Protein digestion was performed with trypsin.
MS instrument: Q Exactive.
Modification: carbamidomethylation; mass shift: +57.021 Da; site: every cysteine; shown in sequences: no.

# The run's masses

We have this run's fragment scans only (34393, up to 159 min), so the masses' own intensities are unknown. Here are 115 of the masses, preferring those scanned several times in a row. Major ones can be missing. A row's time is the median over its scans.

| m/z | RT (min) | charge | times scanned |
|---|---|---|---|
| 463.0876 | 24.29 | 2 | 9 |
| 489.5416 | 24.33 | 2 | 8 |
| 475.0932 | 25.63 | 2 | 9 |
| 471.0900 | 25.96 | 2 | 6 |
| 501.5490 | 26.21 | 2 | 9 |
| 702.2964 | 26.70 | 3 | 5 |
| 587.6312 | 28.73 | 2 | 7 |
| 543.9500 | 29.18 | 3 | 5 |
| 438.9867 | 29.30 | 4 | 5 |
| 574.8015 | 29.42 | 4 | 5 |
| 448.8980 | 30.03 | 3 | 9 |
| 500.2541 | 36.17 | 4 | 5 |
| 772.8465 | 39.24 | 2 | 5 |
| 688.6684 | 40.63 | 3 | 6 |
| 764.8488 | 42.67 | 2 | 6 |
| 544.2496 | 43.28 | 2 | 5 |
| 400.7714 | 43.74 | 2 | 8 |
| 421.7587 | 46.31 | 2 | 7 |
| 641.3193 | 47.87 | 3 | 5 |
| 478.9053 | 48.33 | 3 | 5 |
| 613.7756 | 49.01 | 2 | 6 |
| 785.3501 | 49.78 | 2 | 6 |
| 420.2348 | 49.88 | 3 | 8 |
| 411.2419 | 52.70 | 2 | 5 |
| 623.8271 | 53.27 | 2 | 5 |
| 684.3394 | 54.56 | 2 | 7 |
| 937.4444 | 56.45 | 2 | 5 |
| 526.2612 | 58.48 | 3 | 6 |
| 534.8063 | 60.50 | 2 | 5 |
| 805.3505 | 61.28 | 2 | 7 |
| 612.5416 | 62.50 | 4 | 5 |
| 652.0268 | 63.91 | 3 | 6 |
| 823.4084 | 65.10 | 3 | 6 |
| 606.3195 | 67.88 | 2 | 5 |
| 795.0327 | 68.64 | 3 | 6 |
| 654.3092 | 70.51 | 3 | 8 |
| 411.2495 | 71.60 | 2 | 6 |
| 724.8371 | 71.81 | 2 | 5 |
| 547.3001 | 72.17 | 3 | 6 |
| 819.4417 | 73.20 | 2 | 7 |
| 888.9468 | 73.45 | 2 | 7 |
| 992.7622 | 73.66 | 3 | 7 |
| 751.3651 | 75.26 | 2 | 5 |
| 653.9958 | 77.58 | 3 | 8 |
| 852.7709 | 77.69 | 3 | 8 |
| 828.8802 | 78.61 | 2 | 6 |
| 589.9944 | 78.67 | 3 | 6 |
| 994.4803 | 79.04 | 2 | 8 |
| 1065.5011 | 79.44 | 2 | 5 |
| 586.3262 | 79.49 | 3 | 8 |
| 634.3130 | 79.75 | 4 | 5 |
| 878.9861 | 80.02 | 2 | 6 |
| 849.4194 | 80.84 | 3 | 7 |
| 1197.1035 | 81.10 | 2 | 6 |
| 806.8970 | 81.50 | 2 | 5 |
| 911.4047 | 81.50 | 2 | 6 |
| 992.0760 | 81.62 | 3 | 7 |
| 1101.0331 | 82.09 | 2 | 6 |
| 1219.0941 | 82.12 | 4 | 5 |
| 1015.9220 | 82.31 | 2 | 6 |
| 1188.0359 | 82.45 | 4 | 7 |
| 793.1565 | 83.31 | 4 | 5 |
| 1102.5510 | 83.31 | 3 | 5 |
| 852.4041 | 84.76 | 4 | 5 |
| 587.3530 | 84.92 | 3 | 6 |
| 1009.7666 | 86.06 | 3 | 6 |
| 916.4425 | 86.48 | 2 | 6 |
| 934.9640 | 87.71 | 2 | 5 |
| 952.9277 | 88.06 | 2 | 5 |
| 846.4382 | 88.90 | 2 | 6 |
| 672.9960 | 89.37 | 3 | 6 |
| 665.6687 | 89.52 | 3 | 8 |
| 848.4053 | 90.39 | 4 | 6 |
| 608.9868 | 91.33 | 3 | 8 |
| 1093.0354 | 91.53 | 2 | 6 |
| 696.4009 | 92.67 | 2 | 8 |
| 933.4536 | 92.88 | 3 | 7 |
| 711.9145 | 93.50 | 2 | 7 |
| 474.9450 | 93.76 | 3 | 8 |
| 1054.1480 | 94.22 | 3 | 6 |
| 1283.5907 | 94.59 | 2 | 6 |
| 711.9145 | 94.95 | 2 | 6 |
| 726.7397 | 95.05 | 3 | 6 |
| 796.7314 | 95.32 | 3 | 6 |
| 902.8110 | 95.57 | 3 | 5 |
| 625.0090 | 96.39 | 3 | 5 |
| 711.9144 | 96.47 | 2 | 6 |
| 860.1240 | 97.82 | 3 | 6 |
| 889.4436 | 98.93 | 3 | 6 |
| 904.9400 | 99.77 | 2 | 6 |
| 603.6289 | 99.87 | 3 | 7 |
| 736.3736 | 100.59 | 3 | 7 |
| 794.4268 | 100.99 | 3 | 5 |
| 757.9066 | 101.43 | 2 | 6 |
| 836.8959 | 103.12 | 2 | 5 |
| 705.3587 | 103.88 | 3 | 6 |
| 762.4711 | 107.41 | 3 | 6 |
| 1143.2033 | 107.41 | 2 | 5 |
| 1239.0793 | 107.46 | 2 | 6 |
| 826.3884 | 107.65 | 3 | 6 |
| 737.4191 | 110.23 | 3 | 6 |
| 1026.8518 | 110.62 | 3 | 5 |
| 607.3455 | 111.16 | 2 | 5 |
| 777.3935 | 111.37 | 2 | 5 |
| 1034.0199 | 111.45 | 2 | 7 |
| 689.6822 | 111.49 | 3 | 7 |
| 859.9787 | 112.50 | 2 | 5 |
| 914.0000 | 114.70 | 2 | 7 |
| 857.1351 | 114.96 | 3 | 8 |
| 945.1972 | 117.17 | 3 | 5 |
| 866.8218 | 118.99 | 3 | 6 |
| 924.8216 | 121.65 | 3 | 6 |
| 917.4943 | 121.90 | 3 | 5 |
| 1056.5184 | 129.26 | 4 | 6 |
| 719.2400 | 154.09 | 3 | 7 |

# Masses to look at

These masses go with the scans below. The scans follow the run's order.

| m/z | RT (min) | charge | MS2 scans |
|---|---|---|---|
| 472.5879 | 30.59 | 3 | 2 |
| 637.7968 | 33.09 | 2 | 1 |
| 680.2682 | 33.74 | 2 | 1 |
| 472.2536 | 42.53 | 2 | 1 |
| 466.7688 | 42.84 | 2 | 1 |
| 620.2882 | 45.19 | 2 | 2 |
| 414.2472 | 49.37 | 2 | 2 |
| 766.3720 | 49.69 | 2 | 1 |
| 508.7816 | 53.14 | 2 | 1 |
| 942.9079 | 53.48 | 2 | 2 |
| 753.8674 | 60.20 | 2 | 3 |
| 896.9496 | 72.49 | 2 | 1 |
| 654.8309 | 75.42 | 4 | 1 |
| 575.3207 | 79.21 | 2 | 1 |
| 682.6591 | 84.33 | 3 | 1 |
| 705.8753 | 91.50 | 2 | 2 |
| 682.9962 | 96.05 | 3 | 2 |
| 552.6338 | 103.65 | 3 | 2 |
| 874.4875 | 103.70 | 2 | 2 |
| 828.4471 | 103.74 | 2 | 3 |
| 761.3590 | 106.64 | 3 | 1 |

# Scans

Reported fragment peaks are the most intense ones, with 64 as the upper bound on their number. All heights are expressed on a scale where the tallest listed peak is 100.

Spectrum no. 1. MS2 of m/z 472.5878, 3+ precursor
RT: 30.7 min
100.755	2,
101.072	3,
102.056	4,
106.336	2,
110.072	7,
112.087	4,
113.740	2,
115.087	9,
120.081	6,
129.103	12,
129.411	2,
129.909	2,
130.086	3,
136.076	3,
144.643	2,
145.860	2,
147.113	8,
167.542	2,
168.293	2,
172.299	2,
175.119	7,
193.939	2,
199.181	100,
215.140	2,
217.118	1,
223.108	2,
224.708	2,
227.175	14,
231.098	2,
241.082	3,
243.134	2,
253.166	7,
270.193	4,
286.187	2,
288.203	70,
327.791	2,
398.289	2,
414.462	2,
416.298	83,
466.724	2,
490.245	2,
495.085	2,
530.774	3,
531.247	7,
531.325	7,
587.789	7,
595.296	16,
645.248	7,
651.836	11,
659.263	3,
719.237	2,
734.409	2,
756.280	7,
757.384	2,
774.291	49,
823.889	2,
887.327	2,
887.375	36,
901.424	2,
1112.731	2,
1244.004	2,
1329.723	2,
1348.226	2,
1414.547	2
Proposed peptides:
* IIEEREDDLRK (firm, 99%)
Marked peaks: 102.056 (imm(E)), 112.087 (imm(R-NH3)), 129.103 (y1-H2O), 130.086 (y1-NH3), 147.113 (y1), 199.181 (a2), 215.140 (int. IE-CO), 227.175 (b2), 243.134 (int. IE), 270.193 (int. LR), 286.187 (y2-NH3), 398.289 (y3-H2O), 416.298 (y3), 530.774 (y8 2+), 531.325 (y4), 595.296 (y9 2+), 651.836 (y10 2+), 757.384 (y6-H2O)

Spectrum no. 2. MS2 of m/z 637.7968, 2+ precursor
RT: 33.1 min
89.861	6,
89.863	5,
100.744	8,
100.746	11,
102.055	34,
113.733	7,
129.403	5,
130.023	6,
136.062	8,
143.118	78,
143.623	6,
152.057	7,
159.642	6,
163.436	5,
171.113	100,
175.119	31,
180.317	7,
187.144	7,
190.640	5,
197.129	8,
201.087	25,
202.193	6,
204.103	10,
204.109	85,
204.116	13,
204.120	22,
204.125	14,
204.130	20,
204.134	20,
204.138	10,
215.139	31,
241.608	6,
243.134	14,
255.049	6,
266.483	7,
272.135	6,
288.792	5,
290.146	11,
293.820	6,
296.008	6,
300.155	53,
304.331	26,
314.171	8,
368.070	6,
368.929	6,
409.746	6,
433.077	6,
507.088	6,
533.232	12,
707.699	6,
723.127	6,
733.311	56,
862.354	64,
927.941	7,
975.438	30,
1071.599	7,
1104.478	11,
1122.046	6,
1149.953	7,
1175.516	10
Proposed peptides:
* VAEIEAENEDR (firm, 99%)
Marked peaks: 102.055 (imm(E)), 143.118 (a2), 171.113 (b2), 175.119 (y1), 201.087 (int. AE), 215.139 (int. EI-CO), 243.134 (int. EI), 272.135 (y2-H2O), 290.146 (y2), 300.155 (b3), 314.171 (int. AEI), 533.232 (y4), 733.311 (y6), 862.354 (y7), 975.438 (y8), 1104.478 (y9), 1175.516 (y10)

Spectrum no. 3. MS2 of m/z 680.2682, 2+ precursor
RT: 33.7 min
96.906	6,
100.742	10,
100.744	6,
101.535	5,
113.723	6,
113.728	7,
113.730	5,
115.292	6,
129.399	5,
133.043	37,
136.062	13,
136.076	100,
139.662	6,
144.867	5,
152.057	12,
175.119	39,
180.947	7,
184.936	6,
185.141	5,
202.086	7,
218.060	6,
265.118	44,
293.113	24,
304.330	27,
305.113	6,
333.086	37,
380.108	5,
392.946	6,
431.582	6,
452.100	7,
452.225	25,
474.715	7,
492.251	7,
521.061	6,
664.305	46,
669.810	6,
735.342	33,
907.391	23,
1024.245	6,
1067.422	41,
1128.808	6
Proposed peptides:
* YECGDAPDYNR (firm, 99%)
Marked peaks: 133.043 (imm(C(cam))), 136.076 (imm(Y)), 175.119 (y1), 218.060 (int. CG), 265.118 (a2), 293.113 (b2), 333.086 (int. CGD), 452.225 (y3), 664.305 (y5), 735.342 (y6), 907.391 (y8), 1067.422 (y9)

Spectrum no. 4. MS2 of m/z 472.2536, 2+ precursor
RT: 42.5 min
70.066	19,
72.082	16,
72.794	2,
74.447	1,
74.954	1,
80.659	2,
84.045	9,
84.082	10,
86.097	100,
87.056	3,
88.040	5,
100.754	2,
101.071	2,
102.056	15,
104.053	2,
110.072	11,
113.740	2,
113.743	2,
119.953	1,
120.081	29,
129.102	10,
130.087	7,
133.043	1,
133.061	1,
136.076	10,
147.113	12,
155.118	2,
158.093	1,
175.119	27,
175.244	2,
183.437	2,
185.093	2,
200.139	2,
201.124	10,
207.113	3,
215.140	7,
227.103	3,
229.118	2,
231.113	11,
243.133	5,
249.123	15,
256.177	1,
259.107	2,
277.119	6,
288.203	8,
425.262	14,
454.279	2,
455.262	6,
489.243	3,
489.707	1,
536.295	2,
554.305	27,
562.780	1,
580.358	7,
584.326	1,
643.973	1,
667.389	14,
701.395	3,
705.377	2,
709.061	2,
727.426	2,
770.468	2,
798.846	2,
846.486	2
Proposed peptides:
* EFIEHIR (firm, 98%)
Marked peaks: 84.045 (imm(E-H2O)), 86.097 (imm(L/I)), 102.056 (a1), 110.072 (imm(H)), 120.081 (imm(F)), 158.093 (y1-NH3), 175.119 (y1), 215.140 (int. IE-CO), 243.133 (int. IE), 249.123 (a2), 259.107 (b2-H2O), 277.119 (b2), 288.203 (y2), 425.262 (y3), 536.295 (y4-H2O), 554.305 (y4), 667.389 (y5)

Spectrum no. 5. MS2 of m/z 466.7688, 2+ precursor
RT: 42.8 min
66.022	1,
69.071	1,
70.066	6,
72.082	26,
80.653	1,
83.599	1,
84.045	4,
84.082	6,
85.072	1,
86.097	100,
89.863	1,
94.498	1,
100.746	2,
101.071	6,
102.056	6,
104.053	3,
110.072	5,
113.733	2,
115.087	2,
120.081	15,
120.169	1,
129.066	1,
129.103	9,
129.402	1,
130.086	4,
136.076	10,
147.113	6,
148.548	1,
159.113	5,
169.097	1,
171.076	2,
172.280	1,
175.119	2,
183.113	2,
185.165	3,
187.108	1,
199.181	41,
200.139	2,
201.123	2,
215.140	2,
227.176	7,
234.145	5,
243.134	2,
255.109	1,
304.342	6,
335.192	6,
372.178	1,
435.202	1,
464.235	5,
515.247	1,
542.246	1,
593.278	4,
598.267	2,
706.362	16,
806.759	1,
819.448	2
Proposed peptides:
* LILEETSK (firm, 99%)
Marked peaks: 84.045 (imm(E-H2O)), 84.082 (imm(K-NH3)), 86.097 (imm(L/I)), 102.056 (imm(E)), 129.103 (y1-H2O), 130.086 (y1-NH3), 147.113 (y1), 199.181 (a2), 215.140 (int. LE-CO), 227.176 (b2), 234.145 (y2), 243.134 (int. LE), 335.192 (y3), 372.178 (int. LEE), 464.235 (y4), 593.278 (y5), 706.362 (y6), 819.448 (y7)

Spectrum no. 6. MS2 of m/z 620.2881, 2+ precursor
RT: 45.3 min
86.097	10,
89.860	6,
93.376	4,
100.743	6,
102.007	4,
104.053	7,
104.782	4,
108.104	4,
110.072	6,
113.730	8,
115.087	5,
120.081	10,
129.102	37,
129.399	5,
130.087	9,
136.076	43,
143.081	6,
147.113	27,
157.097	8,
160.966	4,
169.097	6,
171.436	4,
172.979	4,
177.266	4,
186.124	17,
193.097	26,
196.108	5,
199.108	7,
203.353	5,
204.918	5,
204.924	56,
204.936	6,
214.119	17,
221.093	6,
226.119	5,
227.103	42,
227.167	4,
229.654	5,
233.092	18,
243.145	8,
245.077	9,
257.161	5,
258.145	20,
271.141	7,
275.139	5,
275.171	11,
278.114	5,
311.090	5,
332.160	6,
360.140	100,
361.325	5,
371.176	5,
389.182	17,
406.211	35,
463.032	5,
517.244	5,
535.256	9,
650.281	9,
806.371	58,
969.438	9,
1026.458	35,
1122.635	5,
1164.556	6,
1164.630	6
Proposed peptides: not identified

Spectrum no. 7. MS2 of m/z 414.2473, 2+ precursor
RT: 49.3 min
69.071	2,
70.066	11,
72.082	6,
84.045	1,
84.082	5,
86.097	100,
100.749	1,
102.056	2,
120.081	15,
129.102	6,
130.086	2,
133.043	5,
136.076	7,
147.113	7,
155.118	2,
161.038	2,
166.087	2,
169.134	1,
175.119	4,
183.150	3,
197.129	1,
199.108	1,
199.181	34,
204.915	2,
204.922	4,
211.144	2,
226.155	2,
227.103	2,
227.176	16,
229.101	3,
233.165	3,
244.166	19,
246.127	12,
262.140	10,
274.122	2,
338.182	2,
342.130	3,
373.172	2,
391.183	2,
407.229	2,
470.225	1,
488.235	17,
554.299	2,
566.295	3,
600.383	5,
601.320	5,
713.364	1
Proposed peptides:
* LLLPEDK (firm, 98%)
Marked peaks: 70.066 (imm(P)), 84.045 (imm(E-H2O)), 84.082 (imm(K-NH3)), 86.097 (imm(L/I)), 102.056 (imm(E)), 129.102 (y1-H2O), 130.086 (y1-NH3), 147.113 (y1), 183.150 (int. LP-CO), 199.108 (int. PE-CO), 199.181 (a2), 211.144 (int. LP), 227.103 (int. PE), 227.176 (b2), 262.140 (y2), 342.130 (int. PED), 373.172 (y3-H2O), 391.183 (y3), 470.225 (y4-H2O), 488.235 (y4), 601.320 (y5)

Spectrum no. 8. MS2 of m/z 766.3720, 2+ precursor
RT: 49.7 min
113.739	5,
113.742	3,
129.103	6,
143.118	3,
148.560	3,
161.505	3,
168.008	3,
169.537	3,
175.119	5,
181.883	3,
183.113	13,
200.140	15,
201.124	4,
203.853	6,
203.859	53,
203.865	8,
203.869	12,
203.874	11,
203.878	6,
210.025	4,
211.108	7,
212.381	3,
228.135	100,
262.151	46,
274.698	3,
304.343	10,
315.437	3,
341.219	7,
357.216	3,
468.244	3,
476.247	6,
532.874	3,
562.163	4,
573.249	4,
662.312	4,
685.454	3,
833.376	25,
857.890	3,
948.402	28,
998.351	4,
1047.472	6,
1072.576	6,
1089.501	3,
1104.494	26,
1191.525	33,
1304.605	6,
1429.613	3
Proposed peptides:
* INISGVN(deam)GNGEVDSR (firm, 99%)
Marked peaks: 175.119 (y1), 183.113 (int. IS-H2O), 200.140 (a2), 201.124 (int. IS), 211.108 (b2-NH3), 228.135 (b2), 262.151 (y2), 341.219 (b3), 357.216 (int. ISGV), 468.244 (b5-NH3), 476.247 (y4), 662.312 (y6), 833.376 (y8), 948.402 (y9), 1047.472 (y10), 1104.494 (y11), 1191.525 (y12), 1304.605 (y13)

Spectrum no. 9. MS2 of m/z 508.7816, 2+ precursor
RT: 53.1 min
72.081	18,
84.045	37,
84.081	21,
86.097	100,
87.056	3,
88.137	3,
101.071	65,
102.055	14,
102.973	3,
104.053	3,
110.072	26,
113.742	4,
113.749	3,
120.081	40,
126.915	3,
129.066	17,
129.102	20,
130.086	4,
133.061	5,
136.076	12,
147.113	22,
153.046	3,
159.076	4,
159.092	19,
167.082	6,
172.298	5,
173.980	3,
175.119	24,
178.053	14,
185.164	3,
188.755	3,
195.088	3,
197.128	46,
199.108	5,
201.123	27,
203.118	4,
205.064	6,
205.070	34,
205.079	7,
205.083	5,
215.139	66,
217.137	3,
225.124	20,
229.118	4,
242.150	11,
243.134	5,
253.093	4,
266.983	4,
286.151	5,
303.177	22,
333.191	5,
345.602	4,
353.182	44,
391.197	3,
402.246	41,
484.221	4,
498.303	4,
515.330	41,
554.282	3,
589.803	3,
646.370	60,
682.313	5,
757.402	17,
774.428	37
Proposed peptides:
* EIQMLVQR (firm, 99%)
Marked peaks: 72.081 (imm(V)), 84.045 (imm(E-H2O)), 86.097 (imm(L/I)), 101.071 (imm(Q)), 102.055 (a1), 104.053 (imm(M)), 175.119 (y1), 215.139 (a2), 225.124 (b2-H2O), 242.150 (int. IQ), 243.134 (b2), 286.151 (y2-NH3), 303.177 (y2), 353.182 (b3-H2O), 402.246 (y3), 484.221 (b4-H2O), 498.303 (y4-NH3), 515.330 (y4), 646.370 (y5), 757.402 (y6-NH3), 774.428 (y6)

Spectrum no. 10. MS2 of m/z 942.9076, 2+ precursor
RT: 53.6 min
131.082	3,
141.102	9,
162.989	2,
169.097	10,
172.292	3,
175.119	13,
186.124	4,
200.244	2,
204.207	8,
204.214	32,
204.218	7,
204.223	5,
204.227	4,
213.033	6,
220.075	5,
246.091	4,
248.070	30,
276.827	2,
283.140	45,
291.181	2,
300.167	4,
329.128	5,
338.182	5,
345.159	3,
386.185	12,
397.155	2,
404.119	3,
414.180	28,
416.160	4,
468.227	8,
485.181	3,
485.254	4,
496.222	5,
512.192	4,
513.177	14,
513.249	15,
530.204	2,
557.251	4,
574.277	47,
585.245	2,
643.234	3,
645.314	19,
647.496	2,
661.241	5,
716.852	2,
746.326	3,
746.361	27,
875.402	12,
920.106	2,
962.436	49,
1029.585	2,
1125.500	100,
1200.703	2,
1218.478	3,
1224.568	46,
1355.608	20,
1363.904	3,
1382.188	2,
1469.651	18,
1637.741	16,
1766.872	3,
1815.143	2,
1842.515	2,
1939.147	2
Proposed peptides:
* SCPANMVYSETAPACAR (firm, 99%)
Marked peaks: 141.102 (int. PA-CO), 169.097 (int. PA), 175.119 (y1), 220.075 (a2), 246.091 (int. NM), 248.070 (b2), 283.140 (int. PAN), 329.128 (int. CPA), 345.159 (int. NMV), 414.180 (int. PANM), 416.160 (b4), 512.192 (b5-H2O), 513.177 (b5-NH3), 513.249 (int. PANMV), 530.204 (b5), 557.251 (y5-NH3), 574.277 (y5), 643.234 (b6-H2O), 645.314 (y6), 661.241 (b6), 746.361 (y7), 875.402 (y8), 962.436 (y9), 1125.500 (y10), 1224.568 (y11), 1355.608 (y12), 1469.651 (y13), 1637.741 (y15)

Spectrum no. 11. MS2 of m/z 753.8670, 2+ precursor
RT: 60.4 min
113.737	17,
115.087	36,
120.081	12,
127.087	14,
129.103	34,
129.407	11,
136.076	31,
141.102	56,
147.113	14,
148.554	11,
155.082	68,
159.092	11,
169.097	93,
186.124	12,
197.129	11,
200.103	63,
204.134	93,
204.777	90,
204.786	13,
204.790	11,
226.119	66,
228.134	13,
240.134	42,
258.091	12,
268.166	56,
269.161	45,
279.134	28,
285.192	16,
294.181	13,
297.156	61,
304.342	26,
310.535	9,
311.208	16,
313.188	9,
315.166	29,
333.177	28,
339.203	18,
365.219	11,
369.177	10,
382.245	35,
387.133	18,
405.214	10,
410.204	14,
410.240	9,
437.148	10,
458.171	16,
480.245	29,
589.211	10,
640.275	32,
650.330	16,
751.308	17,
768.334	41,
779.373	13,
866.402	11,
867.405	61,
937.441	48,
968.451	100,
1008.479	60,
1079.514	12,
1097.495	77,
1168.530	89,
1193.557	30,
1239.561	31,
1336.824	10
Proposed peptides:
* GAALN(deam)AAASEMVSASR (tentative, 50%)
* GAALNAAASEMVSASR picked at isotope +1 (speculative, 35%)
A deamidated peptide is hard to tell from a heavier isotope of the unmodified one.
Marked peaks (top candidate): 200.103 (b3), 285.192 (a4), 313.188 (b4), 410.204 (b5-H2O), 650.330 (y6), 779.373 (y7), 866.402 (y8), 937.441 (y9), 1008.479 (y10), 1079.514 (y11)

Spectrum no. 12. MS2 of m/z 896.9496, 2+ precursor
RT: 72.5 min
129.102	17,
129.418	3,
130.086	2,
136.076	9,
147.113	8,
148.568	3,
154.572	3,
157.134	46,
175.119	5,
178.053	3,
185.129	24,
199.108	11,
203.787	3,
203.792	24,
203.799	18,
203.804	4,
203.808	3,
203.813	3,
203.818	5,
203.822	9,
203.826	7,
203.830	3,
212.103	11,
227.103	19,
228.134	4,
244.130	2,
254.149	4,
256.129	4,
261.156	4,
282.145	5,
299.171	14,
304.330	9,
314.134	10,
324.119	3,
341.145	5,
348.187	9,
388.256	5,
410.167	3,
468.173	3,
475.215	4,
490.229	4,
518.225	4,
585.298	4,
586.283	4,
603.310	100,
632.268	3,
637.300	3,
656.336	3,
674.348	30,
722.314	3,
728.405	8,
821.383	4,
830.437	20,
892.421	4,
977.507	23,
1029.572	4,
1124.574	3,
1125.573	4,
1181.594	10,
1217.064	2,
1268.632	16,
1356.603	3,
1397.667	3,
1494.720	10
Proposed peptides:
* AINPESGFFGVAPGTSNK (firm, 99%)
Marked peaks: 129.102 (y1-H2O), 130.086 (y1-NH3), 147.113 (y1), 157.134 (a2), 185.129 (b2), 199.108 (int. PE-CO), 212.103 (int. NP), 227.103 (int. PE), 228.134 (int. IN), 244.130 (y2-NH3), 256.129 (int. PGT), 261.156 (y2), 282.145 (b3-NH3), 299.171 (b3), 314.134 (int. PES), 341.145 (int. NPE), 348.187 (y3), 518.225 (int. PESGF), 585.298 (y6-H2O), 586.283 (y6-NH3), 603.310 (y6), 656.336 (y7-H2O), 674.348 (y7), 830.437 (y9), 977.507 (y10), 1124.574 (y11), 1125.573 (y11 isotope), 1181.594 (y12), 1268.632 (y13), 1397.667 (y14), 1494.720 (y15)

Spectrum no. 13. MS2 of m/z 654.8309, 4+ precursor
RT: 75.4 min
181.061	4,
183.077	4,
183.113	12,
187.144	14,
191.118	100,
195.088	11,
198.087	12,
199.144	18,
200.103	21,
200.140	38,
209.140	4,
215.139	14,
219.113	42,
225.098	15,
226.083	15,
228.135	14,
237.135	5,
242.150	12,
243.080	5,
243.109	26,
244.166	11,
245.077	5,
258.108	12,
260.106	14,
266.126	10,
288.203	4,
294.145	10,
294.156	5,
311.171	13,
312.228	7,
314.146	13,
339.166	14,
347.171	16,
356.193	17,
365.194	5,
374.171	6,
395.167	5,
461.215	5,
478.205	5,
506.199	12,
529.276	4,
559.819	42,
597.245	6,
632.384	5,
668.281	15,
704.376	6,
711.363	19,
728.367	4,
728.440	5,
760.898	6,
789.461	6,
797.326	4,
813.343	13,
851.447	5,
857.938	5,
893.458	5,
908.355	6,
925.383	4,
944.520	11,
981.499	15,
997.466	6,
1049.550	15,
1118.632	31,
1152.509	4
Proposed peptides:
* FAQNIQEAGHVMGDPFEISTLRR (good, 90%)
Marked peaks: 191.118 (a2), 219.113 (b2), 258.108 (int. EAG), 266.126 (int. AGH), 294.156 (int. GHV), 314.146 (int. AQN), 347.171 (b3), 356.193 (int. QNI), 365.194 (int. AGHV), 374.171 (int. PFE), 395.167 (int. EAGH), 461.215 (b4), 559.819 (y9 2+), 632.384 (y5), 711.363 (y12 2+), 728.440 (y6-NH3), 760.898 (y13 2+), 857.938 (y15 2+), 893.458 (y16 2+), 1118.632 (y9)

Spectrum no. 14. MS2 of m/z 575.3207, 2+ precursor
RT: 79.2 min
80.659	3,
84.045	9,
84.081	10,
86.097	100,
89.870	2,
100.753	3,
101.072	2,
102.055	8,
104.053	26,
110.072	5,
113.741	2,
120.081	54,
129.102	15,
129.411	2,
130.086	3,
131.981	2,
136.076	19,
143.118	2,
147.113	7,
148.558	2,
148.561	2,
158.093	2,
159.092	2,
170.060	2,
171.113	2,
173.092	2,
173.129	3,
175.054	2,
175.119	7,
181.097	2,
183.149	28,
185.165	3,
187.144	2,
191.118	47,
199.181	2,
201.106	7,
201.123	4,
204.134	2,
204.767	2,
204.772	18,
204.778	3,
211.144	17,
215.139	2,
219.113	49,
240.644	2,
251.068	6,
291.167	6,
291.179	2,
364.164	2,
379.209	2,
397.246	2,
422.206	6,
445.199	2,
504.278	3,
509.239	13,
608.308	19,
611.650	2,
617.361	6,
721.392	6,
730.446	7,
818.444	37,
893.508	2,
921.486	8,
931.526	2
Proposed peptides:
* AFLPIVSMGSK (firm, 99%)
Marked peaks: 84.081 (imm(K-NH3)), 86.097 (imm(L/I)), 104.053 (imm(M)), 120.081 (imm(F)), 129.102 (y1-H2O), 130.086 (y1-NH3), 147.113 (y1), 183.149 (int. LP-CO), 191.118 (a2), 211.144 (int. LP), 219.113 (b2), 291.167 (y3), 397.246 (int. PIVS), 422.206 (y4), 509.239 (y5), 608.308 (y6), 721.392 (y7), 818.444 (y8), 931.526 (y9)

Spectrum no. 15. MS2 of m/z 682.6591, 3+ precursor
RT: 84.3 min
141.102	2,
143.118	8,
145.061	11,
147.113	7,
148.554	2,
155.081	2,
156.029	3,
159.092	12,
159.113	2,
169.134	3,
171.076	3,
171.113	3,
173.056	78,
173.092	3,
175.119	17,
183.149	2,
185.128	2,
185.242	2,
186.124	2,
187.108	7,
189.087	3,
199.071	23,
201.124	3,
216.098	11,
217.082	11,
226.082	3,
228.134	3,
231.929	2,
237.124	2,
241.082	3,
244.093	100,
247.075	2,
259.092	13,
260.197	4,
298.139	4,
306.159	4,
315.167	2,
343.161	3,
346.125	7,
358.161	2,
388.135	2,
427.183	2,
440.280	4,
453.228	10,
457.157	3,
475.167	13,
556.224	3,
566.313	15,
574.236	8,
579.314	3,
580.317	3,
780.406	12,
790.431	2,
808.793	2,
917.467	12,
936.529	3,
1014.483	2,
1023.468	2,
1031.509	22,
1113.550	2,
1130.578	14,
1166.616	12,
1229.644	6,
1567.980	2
Proposed peptides:
* DGAVSEEEVVNHVDIFMR (firm, 99%)
Marked peaks: 143.118 (int. AV-CO), 145.061 (a2), 159.113 (int. VS-CO), 171.113 (int. AV), 173.056 (b2), 175.119 (y1), 187.108 (int. VS), 189.087 (int. SE-CO), 199.071 (int. SE-H2O), 216.098 (a3), 217.082 (int. SE), 226.082 (b3-H2O), 228.134 (int. GAV), 241.082 (int. EE-H2O), 244.093 (b3), 259.092 (int. EE), 306.159 (y2), 315.167 (a4), 343.161 (b4), 346.125 (int. SEE), 358.161 (int. EEV), 388.135 (int. EEE), 453.228 (y3), 475.167 (int. SEEE), 566.313 (y4), 780.406 (y6), 917.467 (y7), 1014.483 (y8-NH3), 1031.509 (y8), 1113.550 (y9-NH3), 1130.578 (y9), 1229.644 (y10)

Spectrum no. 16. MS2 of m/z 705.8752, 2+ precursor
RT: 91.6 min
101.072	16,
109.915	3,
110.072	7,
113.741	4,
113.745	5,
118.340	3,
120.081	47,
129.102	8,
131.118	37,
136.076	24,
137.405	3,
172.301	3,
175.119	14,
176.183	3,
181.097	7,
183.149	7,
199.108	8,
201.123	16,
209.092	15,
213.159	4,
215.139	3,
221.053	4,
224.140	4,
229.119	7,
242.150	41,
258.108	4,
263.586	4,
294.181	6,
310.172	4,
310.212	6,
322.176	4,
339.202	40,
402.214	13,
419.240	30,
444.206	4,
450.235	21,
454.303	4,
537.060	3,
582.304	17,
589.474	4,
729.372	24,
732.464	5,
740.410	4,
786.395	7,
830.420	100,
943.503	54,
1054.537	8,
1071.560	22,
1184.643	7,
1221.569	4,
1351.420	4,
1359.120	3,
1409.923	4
Proposed peptides:
* EPLQITFYPFR (firm, 99%)
Marked peaks: 101.072 (imm(Q)), 120.081 (imm(F)), 136.076 (imm(Y)), 175.119 (y1), 199.108 (a2), 209.092 (b2-H2O), 215.139 (int. IT), 242.150 (int. LQ), 322.176 (b3-H2O), 339.202 (int. PLQ), 402.214 (y3-NH3), 419.240 (y3), 450.235 (b4-H2O), 582.304 (y4), 729.372 (y5), 830.420 (y6), 943.503 (y7), 1054.537 (y8-NH3), 1071.560 (y8), 1184.643 (y9)

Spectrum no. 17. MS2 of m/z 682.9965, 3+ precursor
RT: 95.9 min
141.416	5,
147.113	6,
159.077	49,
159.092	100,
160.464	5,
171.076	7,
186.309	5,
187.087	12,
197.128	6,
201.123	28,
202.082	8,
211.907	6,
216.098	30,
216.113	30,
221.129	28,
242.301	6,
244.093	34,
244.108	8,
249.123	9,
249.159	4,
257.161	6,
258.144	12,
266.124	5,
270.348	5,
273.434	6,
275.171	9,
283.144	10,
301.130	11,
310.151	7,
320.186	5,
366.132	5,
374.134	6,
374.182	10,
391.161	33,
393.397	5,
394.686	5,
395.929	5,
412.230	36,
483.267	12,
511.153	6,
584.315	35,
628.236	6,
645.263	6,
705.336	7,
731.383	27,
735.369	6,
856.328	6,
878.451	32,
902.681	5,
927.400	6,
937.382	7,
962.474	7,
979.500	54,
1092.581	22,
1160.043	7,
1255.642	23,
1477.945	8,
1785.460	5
Proposed peptides:
* TGGWNEFYITFFTAHQK (firm, 99%)
Marked peaks: 147.113 (y1), 159.077 (b2), 159.092 (imm(W)), 216.098 (b3), 216.113 (int. GW-CO), 221.129 (int. TF-CO), 244.093 (int. NE), 244.108 (int. GW), 249.123 (int. TF), 257.161 (y2-H2O), 258.144 (y2-NH3), 266.124 (int. HQ), 275.171 (y2), 301.130 (int. WN), 310.151 (int. TAH), 391.161 (int. NEF), 412.230 (y3), 483.267 (y4), 584.315 (y5), 628.236 (b6-NH3), 645.263 (b6), 731.383 (y6), 878.451 (y7), 937.382 (b8-H2O), 962.474 (y8-NH3), 979.500 (y8), 1092.581 (y9), 1255.642 (y10)

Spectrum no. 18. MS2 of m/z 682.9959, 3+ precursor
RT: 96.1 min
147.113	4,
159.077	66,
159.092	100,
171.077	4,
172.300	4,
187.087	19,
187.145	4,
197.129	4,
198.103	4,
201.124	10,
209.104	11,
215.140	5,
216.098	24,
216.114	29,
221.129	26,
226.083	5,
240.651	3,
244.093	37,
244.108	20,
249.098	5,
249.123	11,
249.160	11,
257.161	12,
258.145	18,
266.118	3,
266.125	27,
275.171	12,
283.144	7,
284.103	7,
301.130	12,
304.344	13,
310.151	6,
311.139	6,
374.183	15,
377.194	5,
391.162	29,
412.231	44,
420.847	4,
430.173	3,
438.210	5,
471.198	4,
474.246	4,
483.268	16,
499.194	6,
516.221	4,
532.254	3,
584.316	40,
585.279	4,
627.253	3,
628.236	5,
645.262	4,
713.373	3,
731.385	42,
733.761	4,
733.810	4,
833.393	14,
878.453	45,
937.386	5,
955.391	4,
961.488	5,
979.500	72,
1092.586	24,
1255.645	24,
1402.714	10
Same precursor as scan 17 and at about the same time. Recurring here: that scan's y3, y4, y5, y6, y7, y8, y9 and y10.
Proposed peptides:
* TGGWNEFYITFFTAHQK (firm, 99%)
Marked peaks: 147.113 (y1), 159.077 (b2), 159.092 (imm(W)), 187.145 (int. IT-CO), 197.129 (int. IT-H2O), 198.103 (y3-NH3 2+), 209.104 (int. AH), 215.140 (int. IT), 216.098 (b3), 216.114 (int. GW-CO), 221.129 (int. TF-CO), 226.083 (int. NE-H2O), 244.093 (int. NE), 244.108 (int. GW), 249.123 (int. TF), 257.161 (y2-H2O), 258.145 (y2-NH3), 266.125 (int. HQ), 275.171 (y2), 283.144 (int. FY-CO), 301.130 (int. WN), 310.151 (int. TAH), 311.139 (int. FY), 391.162 (int. NEF), 412.231 (y3), 430.173 (int. WNE), 438.210 (int. TAHQ), 483.268 (y4), 499.194 (b5-NH3), 516.221 (b5), 584.316 (y5), 627.253 (b6-H2O), 628.236 (b6-NH3), 645.262 (b6), 713.373 (y6-H2O), 731.385 (y6), 878.453 (y7), 937.386 (b8-H2O), 955.391 (b8), 961.488 (y8-H2O), 979.500 (y8), 1092.586 (y9), 1255.645 (y10), 1402.714 (y11)

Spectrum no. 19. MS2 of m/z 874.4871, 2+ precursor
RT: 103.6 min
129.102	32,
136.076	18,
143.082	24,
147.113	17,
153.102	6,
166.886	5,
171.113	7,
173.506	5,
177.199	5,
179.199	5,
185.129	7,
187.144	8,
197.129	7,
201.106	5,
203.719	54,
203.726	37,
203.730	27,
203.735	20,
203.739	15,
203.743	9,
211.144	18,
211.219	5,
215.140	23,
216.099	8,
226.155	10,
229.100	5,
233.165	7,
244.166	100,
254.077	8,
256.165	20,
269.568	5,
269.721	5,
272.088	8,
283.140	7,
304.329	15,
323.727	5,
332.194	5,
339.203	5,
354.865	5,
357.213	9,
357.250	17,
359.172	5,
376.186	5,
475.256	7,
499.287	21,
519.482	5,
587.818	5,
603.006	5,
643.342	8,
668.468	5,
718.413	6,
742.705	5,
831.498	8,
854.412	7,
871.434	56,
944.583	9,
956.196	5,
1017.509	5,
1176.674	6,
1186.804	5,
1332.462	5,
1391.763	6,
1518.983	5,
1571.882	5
Proposed peptides:
* AALTGGTTMIIDFVIPK (firm, 99%)
Marked peaks: 129.102 (y1-H2O), 143.082 (b2), 147.113 (y1), 216.099 (int. TGG), 226.155 (y2-H2O), 244.166 (y2), 256.165 (b3), 339.203 (b4-H2O), 357.213 (b4), 357.250 (y3), 376.186 (int. IDF), 475.256 (int. IDFV), 718.413 (y6), 831.498 (y7), 944.583 (y8), 1176.674 (y10), 1391.763 (y13)

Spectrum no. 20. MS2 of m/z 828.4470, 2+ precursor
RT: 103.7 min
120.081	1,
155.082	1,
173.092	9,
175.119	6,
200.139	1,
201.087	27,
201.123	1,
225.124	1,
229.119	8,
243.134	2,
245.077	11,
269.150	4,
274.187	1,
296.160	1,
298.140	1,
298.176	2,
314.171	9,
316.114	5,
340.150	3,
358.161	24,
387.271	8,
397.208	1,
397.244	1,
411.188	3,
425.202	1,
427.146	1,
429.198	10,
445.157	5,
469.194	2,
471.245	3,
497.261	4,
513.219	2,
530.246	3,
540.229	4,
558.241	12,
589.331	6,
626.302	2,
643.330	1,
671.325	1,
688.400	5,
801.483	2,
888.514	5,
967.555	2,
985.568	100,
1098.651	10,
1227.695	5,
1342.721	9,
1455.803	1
Proposed peptides:
* AEIDELPSLVSDLVR (firm, 99%)
Marked peaks: 173.092 (a2), 175.119 (y1), 201.087 (b2), 201.123 (int. SL), 225.124 (int. EI-H2O), 229.119 (int. ID), 243.134 (int. EI), 245.077 (int. DE), 274.187 (y2), 296.160 (b3-H2O), 298.176 (int. LPS), 314.171 (b3), 340.150 (int. EID-H2O), 358.161 (int. EID), 387.271 (y3), 397.244 (int. PSLV), 411.188 (b4-H2O), 429.198 (b4), 471.245 (int. IDEL), 530.246 (a5), 540.229 (b5-H2O), 558.241 (b5), 589.331 (y5), 643.330 (a6), 671.325 (b6), 688.400 (y6), 801.483 (y7), 888.514 (y8), 967.555 (y9-H2O), 985.568 (y9), 1098.651 (y10), 1227.695 (y11), 1342.721 (y12), 1455.803 (y13)

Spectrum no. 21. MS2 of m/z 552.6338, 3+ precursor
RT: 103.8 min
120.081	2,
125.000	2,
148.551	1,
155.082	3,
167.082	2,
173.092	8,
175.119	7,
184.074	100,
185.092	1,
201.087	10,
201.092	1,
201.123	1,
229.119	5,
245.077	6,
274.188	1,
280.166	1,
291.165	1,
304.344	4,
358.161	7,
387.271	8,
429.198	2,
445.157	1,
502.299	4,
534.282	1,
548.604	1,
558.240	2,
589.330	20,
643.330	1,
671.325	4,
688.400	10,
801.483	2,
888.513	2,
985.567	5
The same neutral mass as scan 20, at another charge and at about the same time. Shared peaks include scan 20's y1, y2, y3, y5, y6, y7, y8 and y9.
Proposed peptides:
* AEIDELPSLVSDLVR (firm, 99%)
Marked peaks: 173.092 (a2), 175.119 (y1), 201.087 (b2), 274.188 (y2), 358.161 (int. EID), 387.271 (y3), 429.198 (b4), 502.299 (y4), 558.240 (b5), 589.330 (y5), 643.330 (a6), 671.325 (b6), 688.400 (y6), 801.483 (y7), 888.513 (y8), 985.567 (y9)

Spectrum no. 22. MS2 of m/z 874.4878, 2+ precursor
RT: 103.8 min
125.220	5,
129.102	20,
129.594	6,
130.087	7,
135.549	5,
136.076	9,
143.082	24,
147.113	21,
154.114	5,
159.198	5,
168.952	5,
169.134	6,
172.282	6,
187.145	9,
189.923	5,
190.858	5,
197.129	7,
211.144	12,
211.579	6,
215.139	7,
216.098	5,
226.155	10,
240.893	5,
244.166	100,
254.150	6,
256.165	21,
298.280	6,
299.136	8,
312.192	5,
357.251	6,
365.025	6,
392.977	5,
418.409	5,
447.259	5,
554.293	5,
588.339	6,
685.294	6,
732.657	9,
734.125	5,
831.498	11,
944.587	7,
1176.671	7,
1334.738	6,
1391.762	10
The same precursor as scan 19 and at about the same time. Shared peaks include scan 19's b3, y1, y2, y3, y7, y8, y10 and y13.
Proposed peptides:
* AALTGGTTMIIDFVIPK (firm, 99%)
Marked peaks: 129.102 (y1-H2O), 130.087 (y1-NH3), 143.082 (b2), 147.113 (y1), 187.145 (int. LT-CO), 197.129 (int. LT-H2O), 211.144 (int. IP), 215.139 (int. LT), 216.098 (int. TGG), 226.155 (y2-H2O), 244.166 (y2), 256.165 (b3), 357.251 (y3), 554.293 (b7-H2O), 831.498 (y7), 944.587 (y8), 1176.671 (y10), 1334.738 (y12), 1391.762 (y13)

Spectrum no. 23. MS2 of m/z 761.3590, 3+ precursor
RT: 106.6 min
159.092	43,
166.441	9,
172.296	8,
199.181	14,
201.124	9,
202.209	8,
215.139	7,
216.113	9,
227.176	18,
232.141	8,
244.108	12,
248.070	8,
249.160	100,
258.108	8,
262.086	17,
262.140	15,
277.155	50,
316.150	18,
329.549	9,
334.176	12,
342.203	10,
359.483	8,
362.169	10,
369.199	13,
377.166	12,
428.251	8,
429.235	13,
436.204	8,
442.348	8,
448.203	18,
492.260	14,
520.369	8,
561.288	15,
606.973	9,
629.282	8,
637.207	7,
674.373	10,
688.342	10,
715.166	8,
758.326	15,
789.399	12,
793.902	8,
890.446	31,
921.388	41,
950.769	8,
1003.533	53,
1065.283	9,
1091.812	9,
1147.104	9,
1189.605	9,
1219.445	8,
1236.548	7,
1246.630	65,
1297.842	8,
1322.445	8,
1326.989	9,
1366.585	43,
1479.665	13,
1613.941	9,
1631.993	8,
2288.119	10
Proposed peptides:
* TCSDLLIIMSNLYEMEHGR (good, 90%)
Marked peaks: 232.141 (y2), 262.086 (b2), 369.199 (y3), 629.282 (y5), 758.326 (y6), 921.388 (y7), 1366.585 (y11), 1479.665 (y12)

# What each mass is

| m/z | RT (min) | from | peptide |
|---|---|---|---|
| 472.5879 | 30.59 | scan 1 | IIEEREDDLRK |
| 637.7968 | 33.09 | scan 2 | VAEIEAENEDR |
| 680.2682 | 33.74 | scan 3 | YECGDAPDYNR |
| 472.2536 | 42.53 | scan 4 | EFIEHIR |
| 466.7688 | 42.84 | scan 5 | LILEETSK |
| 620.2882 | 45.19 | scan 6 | unlabelled |
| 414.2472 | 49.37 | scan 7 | LLLPEDK |
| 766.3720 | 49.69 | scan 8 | INISGVN(deam)GNGEVDSR |
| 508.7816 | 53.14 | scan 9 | EIQMLVQR |
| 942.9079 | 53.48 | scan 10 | SCPANMVYSETAPACAR |
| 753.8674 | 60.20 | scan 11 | GAALN(deam)AAASEMVSASR (uncertain) |
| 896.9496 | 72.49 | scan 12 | AINPESGFFGVAPGTSNK |
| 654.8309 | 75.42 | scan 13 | FAQNIQEAGHVMGDPFEISTLRR |
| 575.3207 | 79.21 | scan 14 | AFLPIVSMGSK |
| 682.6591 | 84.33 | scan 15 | DGAVSEEEVVNHVDIFMR |
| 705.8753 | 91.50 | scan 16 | EPLQITFYPFR |
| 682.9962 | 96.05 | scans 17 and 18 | TGGWNEFYITFFTAHQK |
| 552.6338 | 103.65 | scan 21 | AEIDELPSLVSDLVR |
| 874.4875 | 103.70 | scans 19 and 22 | AALTGGTTMIIDFVIPK |
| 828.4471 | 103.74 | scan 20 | AEIDELPSLVSDLVR |
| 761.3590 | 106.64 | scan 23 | TCSDLLIIMSNLYEMEHGR |